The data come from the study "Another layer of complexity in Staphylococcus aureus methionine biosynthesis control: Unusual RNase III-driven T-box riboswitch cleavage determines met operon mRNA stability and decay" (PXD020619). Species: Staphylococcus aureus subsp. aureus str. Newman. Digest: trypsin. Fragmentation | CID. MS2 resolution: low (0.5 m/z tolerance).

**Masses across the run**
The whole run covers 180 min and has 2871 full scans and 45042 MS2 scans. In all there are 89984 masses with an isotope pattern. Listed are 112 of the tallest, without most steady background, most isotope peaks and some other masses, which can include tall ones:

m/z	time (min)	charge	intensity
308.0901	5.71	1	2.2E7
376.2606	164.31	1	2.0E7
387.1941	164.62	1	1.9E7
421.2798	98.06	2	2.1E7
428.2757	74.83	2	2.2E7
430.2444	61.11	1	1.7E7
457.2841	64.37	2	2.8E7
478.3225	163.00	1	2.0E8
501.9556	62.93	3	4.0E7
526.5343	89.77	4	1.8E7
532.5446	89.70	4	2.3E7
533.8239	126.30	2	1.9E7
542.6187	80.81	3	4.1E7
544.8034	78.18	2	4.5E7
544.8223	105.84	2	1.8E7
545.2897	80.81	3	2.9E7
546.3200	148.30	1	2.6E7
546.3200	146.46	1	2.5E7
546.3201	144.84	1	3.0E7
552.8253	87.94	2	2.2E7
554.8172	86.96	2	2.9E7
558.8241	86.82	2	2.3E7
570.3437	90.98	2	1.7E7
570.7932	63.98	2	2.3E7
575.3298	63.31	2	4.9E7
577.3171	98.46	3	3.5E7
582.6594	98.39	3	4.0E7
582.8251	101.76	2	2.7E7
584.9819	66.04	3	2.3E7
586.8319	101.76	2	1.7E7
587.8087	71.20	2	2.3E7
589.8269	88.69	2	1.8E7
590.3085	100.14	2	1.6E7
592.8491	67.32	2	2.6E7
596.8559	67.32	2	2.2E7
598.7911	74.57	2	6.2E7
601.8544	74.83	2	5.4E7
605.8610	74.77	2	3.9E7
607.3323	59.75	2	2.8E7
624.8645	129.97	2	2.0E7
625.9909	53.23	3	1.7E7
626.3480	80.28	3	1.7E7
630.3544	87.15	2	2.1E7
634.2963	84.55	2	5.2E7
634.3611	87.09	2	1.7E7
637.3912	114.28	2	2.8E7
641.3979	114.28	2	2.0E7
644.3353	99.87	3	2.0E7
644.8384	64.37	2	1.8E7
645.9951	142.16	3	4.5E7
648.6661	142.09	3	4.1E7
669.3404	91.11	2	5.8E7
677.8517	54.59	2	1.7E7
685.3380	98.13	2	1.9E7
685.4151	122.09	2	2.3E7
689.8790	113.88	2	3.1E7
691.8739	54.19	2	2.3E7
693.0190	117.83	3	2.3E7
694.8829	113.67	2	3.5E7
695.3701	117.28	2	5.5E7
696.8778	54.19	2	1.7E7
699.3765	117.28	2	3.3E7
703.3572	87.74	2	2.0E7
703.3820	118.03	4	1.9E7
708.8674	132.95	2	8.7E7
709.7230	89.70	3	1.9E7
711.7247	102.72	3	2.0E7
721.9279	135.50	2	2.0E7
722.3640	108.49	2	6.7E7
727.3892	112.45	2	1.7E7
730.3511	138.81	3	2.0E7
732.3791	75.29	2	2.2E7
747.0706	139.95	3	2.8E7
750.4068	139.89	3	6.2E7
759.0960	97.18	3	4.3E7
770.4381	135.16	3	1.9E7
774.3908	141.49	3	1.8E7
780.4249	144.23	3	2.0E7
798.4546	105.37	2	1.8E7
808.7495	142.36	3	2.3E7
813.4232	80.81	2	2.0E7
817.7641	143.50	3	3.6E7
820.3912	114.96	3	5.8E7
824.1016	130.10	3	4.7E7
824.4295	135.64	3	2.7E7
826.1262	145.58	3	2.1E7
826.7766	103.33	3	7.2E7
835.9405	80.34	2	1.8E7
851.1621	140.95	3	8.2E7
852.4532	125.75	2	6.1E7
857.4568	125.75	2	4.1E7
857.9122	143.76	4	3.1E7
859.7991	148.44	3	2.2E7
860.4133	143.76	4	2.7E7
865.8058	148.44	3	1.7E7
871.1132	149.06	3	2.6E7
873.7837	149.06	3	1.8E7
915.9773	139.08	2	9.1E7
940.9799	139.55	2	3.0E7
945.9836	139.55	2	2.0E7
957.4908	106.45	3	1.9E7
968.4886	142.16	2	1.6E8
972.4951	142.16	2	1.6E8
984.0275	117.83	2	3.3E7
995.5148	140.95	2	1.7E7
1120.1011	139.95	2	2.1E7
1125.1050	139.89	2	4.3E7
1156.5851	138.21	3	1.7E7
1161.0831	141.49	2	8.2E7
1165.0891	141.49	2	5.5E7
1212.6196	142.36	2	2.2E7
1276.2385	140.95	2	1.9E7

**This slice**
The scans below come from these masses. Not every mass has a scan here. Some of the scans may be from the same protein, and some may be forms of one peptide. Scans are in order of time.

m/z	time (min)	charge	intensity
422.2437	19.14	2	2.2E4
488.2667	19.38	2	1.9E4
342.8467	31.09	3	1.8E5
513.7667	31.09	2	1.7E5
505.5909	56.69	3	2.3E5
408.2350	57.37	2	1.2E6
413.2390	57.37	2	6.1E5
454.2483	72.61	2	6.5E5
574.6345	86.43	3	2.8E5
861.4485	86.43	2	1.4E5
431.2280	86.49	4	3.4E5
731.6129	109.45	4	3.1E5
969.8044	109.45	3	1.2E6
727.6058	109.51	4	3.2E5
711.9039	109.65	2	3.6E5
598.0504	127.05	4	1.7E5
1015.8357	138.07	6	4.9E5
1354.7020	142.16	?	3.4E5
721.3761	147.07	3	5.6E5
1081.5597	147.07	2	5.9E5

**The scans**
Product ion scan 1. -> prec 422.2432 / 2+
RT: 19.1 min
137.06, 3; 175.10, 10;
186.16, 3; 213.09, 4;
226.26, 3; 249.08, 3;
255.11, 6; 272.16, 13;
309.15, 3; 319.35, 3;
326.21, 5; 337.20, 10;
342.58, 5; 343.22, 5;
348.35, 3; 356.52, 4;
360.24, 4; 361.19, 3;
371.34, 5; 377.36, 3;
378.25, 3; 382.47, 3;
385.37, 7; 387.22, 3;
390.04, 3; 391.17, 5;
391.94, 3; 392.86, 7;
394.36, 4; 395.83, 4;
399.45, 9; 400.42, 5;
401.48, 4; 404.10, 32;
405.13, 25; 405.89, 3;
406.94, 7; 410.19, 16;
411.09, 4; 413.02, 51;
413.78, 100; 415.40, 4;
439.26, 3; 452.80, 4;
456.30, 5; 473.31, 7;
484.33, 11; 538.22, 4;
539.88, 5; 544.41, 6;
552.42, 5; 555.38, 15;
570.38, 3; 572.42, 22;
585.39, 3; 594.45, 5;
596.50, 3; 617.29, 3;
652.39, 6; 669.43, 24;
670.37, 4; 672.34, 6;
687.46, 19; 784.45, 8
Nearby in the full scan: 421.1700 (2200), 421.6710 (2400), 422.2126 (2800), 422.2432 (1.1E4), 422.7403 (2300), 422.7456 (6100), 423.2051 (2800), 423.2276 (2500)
Suggested sequence: RDVLANR, almost certain, 99%
Assignments:
* 175.10 = y1
* 360.24 = y3
* 473.31 = y4
* 572.42 = y5
* 687.46 = y6
* 272.16 = b2
* 371.34 = b3
* 484.33 = b4
* 555.38 = b5
* 669.43 = b6
* 255.11 = b2-NH3
* 652.39 = b6-NH3
* 413.02 = parent-H2O++

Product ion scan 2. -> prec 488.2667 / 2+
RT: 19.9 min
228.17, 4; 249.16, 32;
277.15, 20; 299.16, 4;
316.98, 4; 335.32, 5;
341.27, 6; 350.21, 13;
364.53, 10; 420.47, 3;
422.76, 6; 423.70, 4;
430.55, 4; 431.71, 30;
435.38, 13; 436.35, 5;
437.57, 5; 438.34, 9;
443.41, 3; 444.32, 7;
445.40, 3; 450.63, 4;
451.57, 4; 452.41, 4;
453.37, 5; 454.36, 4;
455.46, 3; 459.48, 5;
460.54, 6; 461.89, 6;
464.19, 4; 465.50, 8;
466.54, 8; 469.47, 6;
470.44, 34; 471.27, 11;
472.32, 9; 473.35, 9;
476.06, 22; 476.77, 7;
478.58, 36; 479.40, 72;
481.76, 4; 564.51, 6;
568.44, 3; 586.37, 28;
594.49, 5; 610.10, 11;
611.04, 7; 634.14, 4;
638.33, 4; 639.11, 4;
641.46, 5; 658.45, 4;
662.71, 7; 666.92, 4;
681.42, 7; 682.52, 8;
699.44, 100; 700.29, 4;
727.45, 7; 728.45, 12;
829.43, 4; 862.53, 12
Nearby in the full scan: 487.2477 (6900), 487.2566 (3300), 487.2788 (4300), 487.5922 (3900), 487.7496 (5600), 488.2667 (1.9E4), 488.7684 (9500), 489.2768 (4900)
Suggested sequence: LYINHTSK, almost certain, 99%
Assignments:
* 335.32 = y3
* 472.32 = y4
* 586.37 = y5
* 699.44 = y6
* 350.21 = y6++
* 862.53 = y7
* 431.71 = y7++
* 277.15 = b2
* 641.46 = b5
* 829.43 = b7
* 568.44 = y5-H2O
* 681.42 = y6-H2O
* 249.16 = a2
* 479.40 = parent-H2O++
* 700.29 = y6 isotope

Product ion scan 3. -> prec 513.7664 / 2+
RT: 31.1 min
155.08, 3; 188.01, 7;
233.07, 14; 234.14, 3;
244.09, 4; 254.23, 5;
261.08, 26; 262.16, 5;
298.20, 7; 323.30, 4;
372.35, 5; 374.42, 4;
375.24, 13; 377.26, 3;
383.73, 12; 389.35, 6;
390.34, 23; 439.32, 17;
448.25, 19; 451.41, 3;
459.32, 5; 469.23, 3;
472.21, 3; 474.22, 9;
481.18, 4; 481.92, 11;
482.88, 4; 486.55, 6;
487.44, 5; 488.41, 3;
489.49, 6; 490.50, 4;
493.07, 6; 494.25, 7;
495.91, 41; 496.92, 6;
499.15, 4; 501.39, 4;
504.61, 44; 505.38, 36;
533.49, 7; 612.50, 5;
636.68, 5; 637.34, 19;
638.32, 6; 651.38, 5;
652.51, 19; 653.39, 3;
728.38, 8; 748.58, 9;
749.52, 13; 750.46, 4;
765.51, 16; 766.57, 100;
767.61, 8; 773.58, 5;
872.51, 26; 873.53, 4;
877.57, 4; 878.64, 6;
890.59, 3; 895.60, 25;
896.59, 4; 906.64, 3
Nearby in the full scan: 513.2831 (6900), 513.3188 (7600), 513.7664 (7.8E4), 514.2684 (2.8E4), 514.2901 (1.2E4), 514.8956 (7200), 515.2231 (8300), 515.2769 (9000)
Suggested sequence: MENFDK(+8.01)VK(+8.01), almost certain, 99%
Assignments:
* 254.23 = y2
* 390.34 = y3
* 652.51 = y5
* 766.57 = y6
* 383.73 = y6++
* 895.60 = y7
* 448.25 = y7++
* 261.08 = b2
* 375.24 = b3
* 637.34 = b5
* 773.58 = b6
* 872.51 = b7
* 372.35 = y3-H2O
* 748.58 = y6-H2O
* 749.52 = y6-NH3
* 877.57 = y7-H2O
* 878.64 = y7-NH3
* 439.32 = y7-H2O++
* 233.07 = a2
* 504.61 = parent-H2O++
* 638.32 = b5 isotope
* 653.39 = y5 isotope
* 750.46 = y6-NH3 isotope
* 767.61 = y6 isotope
* 873.53 = b7 isotope
* 896.59 = y7 isotope

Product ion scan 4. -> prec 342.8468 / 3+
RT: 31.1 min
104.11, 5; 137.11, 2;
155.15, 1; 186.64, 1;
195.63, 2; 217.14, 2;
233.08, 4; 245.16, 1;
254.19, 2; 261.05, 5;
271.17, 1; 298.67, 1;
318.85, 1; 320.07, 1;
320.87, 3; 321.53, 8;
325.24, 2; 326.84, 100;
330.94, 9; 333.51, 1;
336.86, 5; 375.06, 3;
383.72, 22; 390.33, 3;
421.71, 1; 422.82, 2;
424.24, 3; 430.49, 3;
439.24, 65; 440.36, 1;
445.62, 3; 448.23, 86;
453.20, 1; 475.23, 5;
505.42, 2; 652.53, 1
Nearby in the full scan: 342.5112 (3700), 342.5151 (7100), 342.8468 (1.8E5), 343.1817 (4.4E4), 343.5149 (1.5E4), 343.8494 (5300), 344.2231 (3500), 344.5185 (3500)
Same neutral mass as scan 3, in a different charge state and at about the same time. The peaks in common include scan 3's b2, b3, y3, y6++ and y7++.
Suggested sequence: MENFDK(+8.01)VK(+8.01), almost certain, 99%
Assignments:
* 390.33 = y3
* 195.63 = y3++
* 505.42 = y4
* 326.84 = y5++
* 383.72 = y6++
* 448.23 = y7++
* 261.05 = b2
* 375.06 = b3
* 137.11 = y1-H2O
* 439.24 = y7-H2O++
* 233.08 = a2
* 336.86 = parent-H2O+++

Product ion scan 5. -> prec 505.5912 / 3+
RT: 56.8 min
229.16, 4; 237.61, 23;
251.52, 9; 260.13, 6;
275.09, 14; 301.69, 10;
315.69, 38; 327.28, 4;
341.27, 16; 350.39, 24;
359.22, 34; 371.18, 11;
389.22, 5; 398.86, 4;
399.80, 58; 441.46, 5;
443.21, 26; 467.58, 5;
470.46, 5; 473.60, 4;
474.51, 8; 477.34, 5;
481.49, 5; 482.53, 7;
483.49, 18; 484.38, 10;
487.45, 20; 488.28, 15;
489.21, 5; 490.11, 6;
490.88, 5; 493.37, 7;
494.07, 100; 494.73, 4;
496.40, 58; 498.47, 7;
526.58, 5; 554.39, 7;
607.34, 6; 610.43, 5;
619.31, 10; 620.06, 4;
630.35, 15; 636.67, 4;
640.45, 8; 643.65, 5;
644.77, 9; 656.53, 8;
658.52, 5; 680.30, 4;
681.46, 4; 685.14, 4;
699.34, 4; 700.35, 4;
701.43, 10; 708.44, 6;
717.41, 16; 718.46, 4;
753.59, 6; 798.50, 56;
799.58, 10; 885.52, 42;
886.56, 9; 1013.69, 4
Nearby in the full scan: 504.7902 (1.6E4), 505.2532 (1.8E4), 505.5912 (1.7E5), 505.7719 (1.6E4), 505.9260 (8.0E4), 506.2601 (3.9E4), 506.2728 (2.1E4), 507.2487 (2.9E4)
Suggested sequence: HHNIQSPFLYMK, almost certain, 99%
Assignments:
* 554.39 = y4
* 701.43 = y5
* 798.50 = y6
* 399.80 = y6++
* 885.52 = y7
* 443.21 = y7++
* 1013.69 = y8
* 275.09 = b2
* 389.22 = b3
* 630.35 = b5
* 315.69 = b5++
* 717.41 = b6
* 359.22 = b6++
* 481.49 = b8++
* 619.31 = b10++
* 371.18 = b3-H2O
* 699.34 = b6-H2O
* 700.35 = b6-NH3
* 350.39 = b6-H2O++
* 718.46 = b6 isotope
* 799.58 = y6 isotope
* 886.56 = y7 isotope

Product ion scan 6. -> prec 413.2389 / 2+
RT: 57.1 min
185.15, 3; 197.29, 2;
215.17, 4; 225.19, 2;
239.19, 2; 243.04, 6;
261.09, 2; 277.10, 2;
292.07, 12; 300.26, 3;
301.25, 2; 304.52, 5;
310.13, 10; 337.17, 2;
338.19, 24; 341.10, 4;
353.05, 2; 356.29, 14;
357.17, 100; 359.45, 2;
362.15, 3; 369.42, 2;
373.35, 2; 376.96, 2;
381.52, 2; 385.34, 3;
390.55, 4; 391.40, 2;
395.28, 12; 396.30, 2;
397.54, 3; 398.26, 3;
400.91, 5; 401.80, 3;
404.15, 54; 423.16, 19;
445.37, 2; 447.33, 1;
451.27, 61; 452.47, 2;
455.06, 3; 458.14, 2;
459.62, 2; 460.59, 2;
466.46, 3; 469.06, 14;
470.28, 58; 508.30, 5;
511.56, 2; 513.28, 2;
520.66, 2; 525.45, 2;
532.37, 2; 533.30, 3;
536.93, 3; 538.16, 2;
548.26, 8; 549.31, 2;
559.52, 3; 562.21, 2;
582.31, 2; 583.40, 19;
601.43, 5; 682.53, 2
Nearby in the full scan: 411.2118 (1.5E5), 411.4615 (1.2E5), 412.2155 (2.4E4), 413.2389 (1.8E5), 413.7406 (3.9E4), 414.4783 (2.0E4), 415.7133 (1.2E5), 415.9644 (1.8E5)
Suggested sequence: LELIGDR(+10.01), highly likely, 95%
Assignments:
* 185.15 = y1
* 300.26 = y2
* 357.17 = y3
* 470.28 = y4
* 583.40 = y5
* 292.07 = y5++
* 243.04 = b2
* 356.29 = b3
* 338.19 = b3-H2O
* 451.27 = b4-H2O
* 508.30 = b5-H2O
* 215.17 = a2
* 404.15 = parent-H2O++

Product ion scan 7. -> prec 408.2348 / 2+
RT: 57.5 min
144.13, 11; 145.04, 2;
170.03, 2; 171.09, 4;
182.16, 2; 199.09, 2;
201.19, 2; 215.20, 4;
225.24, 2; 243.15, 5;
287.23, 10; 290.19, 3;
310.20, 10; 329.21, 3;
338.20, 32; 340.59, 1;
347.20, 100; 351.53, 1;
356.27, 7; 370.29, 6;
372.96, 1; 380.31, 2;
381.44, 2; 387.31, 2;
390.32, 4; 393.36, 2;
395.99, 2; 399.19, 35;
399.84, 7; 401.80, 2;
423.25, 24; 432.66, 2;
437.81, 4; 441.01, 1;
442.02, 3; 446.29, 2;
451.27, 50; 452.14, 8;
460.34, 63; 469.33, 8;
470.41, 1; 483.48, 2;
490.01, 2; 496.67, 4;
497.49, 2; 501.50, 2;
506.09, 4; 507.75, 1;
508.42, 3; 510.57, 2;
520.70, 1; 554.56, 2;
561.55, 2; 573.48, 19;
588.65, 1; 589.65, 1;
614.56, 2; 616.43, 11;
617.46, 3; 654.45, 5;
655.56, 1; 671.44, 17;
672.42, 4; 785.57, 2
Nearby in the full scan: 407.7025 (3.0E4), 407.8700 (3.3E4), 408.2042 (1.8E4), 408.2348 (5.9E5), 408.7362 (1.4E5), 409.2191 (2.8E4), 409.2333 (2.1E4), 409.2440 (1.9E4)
Suggested sequence: no confident match

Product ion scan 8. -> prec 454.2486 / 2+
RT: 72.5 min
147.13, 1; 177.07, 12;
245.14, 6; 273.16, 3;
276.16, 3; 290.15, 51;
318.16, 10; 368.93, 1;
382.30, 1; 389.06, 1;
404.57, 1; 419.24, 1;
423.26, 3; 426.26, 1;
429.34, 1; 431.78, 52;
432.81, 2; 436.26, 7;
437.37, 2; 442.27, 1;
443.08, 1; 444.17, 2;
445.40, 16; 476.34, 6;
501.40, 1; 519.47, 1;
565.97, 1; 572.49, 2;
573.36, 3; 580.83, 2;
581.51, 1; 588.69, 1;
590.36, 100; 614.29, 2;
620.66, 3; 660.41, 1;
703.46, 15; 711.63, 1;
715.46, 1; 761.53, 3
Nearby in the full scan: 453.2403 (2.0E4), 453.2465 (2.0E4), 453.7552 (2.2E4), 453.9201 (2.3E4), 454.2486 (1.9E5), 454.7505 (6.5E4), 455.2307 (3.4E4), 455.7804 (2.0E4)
Suggested sequence: (+57.02)-FINSLEK, highly likely, 85%
Assignments:
* 276.16 = y2
* 476.34 = y4
* 590.36 = y5
* 703.46 = y6
* 318.16 = b2
* 761.53 = b6
* 573.36 = y5-NH3
* 177.07 = a1
* 290.15 = a2
* 445.40 = parent-H2O++

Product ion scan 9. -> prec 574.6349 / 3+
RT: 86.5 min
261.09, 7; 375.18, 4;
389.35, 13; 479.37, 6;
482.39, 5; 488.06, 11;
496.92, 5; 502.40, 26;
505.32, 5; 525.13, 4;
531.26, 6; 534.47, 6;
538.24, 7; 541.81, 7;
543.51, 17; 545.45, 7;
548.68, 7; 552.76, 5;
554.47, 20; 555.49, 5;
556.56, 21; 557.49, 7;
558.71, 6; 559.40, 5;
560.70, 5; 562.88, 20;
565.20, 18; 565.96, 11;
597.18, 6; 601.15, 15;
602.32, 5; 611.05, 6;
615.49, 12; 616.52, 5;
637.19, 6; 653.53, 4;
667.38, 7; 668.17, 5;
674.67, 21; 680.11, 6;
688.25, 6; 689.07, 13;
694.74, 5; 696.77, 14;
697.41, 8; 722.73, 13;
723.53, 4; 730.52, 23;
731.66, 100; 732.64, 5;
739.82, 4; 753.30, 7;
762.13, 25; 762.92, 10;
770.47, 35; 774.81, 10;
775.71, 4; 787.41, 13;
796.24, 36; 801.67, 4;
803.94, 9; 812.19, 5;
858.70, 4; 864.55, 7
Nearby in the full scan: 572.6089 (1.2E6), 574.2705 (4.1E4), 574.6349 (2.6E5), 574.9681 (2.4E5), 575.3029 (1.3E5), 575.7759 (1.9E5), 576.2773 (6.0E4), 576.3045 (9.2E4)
Against scan 4, the neutral mass is about 695.36 Da heavier. Recurring here: scan 4's b2 and b3. Moved by the same mass, divided by the ion's charge: scan 4's y3++ to 543.51 (y9++ here), y5++ to 674.67 (y11++ here), y6++ to 731.66 (y12++ here), y7++ to 796.24 (y13++ here).
Suggested sequence: MENFDKVKDIIVDR, almost certain, 99%
Assignments:
* 389.35 = y3
* 502.40 = y4
* 615.49 = y5
* 730.52 = y6
* 858.70 = y7
* 479.37 = y8++
* 543.51 = y9++
* 601.15 = y10++
* 674.67 = y11++
* 731.66 = y12++
* 796.24 = y13++
* 261.09 = b2
* 375.18 = b3
* 637.19 = b5
* 864.55 = b7
* 554.47 = b9++
* 774.81 = b13++
* 722.73 = y12-H2O++
* 488.06 = b8-H2O++ or y12+++
* 616.52 = y5 isotope

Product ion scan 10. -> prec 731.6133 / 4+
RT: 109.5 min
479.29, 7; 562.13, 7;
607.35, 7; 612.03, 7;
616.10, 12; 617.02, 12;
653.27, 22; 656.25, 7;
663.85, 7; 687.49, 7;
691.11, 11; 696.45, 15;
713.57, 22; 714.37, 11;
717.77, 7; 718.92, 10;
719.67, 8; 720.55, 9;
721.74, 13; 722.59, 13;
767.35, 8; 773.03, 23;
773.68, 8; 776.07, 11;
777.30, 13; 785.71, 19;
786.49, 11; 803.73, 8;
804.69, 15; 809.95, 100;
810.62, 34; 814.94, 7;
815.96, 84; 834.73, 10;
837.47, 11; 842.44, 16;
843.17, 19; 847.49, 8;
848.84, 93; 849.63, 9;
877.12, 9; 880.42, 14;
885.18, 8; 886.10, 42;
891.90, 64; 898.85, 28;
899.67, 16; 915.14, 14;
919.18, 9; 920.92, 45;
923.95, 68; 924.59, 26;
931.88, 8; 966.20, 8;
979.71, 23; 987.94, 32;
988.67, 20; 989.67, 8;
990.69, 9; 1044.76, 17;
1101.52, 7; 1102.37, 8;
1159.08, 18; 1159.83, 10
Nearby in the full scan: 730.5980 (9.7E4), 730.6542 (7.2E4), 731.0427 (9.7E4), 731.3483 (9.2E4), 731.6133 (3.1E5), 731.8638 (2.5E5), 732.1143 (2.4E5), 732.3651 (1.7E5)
Suggested sequence: YSEVQDNLQYLEDHVTVINDK(+8.01)QEK(+8.01), almost certain, 99%
Assignments:
* 777.30 = y6
* 663.85 = y11++
* 721.74 = y12++
* 842.44 = y14++
* 562.13 = y14+++
* 987.94 = y16++
* 1044.76 = y17++
* 1101.52 = y18++
* 1159.08 = y19++
* 815.96 = y20+++
* 848.84 = y21+++
* 891.90 = y22+++
* 920.92 = y23+++
* 479.29 = b4
* 607.35 = b5
* 923.95 = y15++ or b23+++

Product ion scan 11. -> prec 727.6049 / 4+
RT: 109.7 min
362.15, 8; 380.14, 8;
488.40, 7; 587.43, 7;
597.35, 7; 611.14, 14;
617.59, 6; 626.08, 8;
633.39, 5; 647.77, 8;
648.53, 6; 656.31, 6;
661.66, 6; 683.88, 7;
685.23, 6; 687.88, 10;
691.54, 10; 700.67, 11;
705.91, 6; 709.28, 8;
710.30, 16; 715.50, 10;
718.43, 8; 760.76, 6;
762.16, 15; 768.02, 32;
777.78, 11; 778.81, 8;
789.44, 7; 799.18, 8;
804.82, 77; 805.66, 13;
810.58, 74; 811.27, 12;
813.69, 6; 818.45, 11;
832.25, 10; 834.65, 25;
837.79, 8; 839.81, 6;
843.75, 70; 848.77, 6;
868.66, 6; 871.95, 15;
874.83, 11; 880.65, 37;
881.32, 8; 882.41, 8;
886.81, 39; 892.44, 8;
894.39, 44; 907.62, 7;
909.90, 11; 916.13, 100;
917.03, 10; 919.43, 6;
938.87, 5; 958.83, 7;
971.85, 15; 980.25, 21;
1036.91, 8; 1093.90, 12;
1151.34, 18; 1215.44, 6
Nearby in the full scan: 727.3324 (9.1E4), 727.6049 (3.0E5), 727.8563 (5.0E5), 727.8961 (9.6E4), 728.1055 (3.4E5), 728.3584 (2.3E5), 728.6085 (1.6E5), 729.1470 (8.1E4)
Relative to scan 10, the neutral mass is about 16.03 Da lighter. Shifted by that mass, divided by the ion's charge: scan 10's y14++ to 834.65, y16++ to 980.25, y17++ to 1036.91, y18++ to 1093.90, y19++ to 1151.34.
Suggested sequence: YSEVQDNLQYLEDHVTVINDKQEK, almost certain, 99%
Assignments:
* 587.43 = y10++
* 777.78 = y13++
* 834.65 = y14++
* 916.13 = y15++
* 611.14 = y15+++
* 980.25 = y16++
* 1036.91 = y17++
* 691.54 = y17+++
* 1093.90 = y18++
* 1151.34 = y19++
* 768.02 = y19+++
* 1215.44 = y20++
* 810.58 = y20+++
* 843.75 = y21+++
* 886.81 = y22+++
* 380.14 = b3
* 362.15 = b3-H2O
* 818.45 = b7-H2O

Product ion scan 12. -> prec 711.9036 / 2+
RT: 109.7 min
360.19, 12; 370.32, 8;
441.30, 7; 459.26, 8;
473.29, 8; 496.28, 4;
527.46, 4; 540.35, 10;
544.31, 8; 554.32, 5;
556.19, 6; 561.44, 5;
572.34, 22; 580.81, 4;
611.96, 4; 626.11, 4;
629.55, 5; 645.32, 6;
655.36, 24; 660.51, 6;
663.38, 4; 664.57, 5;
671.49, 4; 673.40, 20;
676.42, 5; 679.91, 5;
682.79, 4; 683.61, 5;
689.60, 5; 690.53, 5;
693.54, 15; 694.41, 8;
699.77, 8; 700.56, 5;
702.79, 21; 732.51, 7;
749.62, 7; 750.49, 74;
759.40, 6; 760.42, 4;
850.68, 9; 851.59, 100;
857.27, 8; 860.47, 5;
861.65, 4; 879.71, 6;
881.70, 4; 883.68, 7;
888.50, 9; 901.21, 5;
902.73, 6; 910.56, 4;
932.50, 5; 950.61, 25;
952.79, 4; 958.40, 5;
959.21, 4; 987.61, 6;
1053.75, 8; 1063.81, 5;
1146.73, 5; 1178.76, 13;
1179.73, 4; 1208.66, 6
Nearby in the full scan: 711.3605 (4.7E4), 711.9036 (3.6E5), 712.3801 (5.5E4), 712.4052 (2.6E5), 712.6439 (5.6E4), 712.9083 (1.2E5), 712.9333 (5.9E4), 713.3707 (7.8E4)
Suggested sequence: IMDLVTPIGLGQR(+10.01), almost certain, 99%
Assignments:
* 370.32 = y3
* 540.35 = y5
* 750.49 = y7
* 851.59 = y8
* 950.61 = y9
* 1063.81 = y10
* 1178.76 = y11
* 360.19 = b3
* 473.29 = b4
* 572.34 = b5
* 673.40 = b6
* 883.68 = b8
* 1053.75 = b10
* 732.51 = y7-H2O
* 932.50 = y9-H2O
* 554.32 = b5-H2O
* 655.36 = b6-H2O
* 544.31 = a5
* 702.79 = parent-H2O++
* 1179.73 = y11 isotope

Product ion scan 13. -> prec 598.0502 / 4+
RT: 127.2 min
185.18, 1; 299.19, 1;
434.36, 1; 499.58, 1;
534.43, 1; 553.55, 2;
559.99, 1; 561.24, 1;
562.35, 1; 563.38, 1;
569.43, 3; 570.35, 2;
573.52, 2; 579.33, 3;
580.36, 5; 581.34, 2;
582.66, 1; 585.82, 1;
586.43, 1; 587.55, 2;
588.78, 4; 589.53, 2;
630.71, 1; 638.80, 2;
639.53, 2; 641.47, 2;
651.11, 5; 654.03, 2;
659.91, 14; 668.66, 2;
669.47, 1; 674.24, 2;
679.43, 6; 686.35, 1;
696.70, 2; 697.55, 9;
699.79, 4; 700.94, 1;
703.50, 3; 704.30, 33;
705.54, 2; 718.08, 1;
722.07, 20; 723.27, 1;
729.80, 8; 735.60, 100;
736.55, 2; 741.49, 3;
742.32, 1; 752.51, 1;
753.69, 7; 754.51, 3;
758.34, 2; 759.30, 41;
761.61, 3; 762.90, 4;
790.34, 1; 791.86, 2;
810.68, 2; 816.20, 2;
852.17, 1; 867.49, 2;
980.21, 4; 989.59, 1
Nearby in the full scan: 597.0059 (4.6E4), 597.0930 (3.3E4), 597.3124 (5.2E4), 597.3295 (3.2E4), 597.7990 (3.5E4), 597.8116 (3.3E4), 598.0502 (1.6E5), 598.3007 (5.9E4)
Suggested sequence: LANINDKLDDMYDLIEHEVK at M+1, almost certain, 98%
Assignments:
* 810.68 = y13++
* 659.91 = y16+++
* 697.55 = y17+++
* 735.60 = y18+++
* 759.30 = y19+++
* 704.30 = b12++
* 761.61 = b13++
* 741.49 = a7
* 729.80 = y18-H2O+++ or y18-NH3+++

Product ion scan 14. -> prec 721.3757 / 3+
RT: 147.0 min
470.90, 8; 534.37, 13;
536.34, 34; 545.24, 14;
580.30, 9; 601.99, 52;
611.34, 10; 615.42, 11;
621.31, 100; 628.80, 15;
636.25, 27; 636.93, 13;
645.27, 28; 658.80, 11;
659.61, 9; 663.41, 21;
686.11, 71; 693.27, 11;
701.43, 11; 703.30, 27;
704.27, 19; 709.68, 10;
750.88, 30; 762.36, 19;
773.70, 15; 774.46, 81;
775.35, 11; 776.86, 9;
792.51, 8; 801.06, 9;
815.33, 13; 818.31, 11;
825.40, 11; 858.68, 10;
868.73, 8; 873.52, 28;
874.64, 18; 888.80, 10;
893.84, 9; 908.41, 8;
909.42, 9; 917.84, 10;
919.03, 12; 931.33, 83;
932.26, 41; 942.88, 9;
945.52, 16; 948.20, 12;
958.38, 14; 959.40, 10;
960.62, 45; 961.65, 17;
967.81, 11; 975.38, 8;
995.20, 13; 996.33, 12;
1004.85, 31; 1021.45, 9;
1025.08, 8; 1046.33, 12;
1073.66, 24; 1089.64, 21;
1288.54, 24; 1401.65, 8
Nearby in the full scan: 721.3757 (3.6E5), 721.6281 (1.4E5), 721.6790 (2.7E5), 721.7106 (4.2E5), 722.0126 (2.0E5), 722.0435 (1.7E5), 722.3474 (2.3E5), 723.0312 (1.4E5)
Suggested sequence: QFENEIQSLISVYDDILK(+8.01), highly likely, 90%
Assignments:
* 611.34 = y5
* 774.46 = y6
* 873.52 = y7
* 960.62 = y8
* 1073.66 = y9
* 1401.65 = y12
* 701.43 = y12++
* 1089.64 = b9
* 545.24 = b9++
* 601.99 = b10++
* 948.20 = b16++
* 1004.85 = b17++
* 536.34 = b9-H2O++
* 686.11 = b12-H2O++
* 775.35 = y6 isotope
* 874.64 = y7 isotope
* 961.65 = y8 isotope

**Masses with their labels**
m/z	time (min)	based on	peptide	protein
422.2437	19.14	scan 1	RDVLANR	ezrA
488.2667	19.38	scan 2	LYINHTSK	Uncharacterized protein (A0A0H3K7J3)
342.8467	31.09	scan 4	MENFDK(+8.01)VK(+8.01)	acpP
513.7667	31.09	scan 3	MENFDK(+8.01)VK(+8.01)	acpP
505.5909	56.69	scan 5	HHNIQSPFLYMK	Uncharacterized protein (A0A0H3K7J3)
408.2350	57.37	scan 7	unknown	-
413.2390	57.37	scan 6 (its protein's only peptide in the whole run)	LELIGDR(+10.01)	Uncharacterized protein (A0AA40JPW3) (rests on one peptide)
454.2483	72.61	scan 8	(+57.02)-FINSLEK	acpP
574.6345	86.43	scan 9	MENFDKVKDIIVDR	acpP
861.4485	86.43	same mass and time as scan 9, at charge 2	MENFDKVKDIIVDR	acpP
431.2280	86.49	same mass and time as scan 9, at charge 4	MENFDKVKDIIVDR	acpP
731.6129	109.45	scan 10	YSEVQDNLQYLEDHVTVINDK(+8.01)QEK(+8.01)	ezrA
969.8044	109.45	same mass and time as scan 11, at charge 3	YSEVQDNLQYLEDHVTVINDKQEK	ezrA
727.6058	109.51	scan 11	YSEVQDNLQYLEDHVTVINDKQEK	ezrA
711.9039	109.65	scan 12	IMDLVTPIGLGQR(+10.01)	rho
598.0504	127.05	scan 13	LANINDKLDDMYDLIEHEVK at M+1	ezrA
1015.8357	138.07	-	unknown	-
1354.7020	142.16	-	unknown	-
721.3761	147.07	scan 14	QFENEIQSLISVYDDILK(+8.01)	ezrA
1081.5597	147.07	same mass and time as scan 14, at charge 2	QFENEIQSLISVYDDILK(+8.01)	ezrA

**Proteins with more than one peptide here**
- Scans 1, 10, 11, 13 and 14: 4 peptides of Septation ring formation regulator EzrA (ezrA, A6QHQ1). These scans cover residues 154-160, 284-303, 352-369 and 378-401 of its 564 residues.
- Scans 2 and 5: 2 peptides of Uncharacterized protein (NWMN_0685, A0A0H3K7J3). These scans cover residues 64-75 and 153-160 of its 236 residues.
- Scans 3, 4, 8 and 9: 3 peptides of Acyl carrier protein (acpP, A6QGD2). These scans cover residues 1-14 and 71-77 of its 77 residues.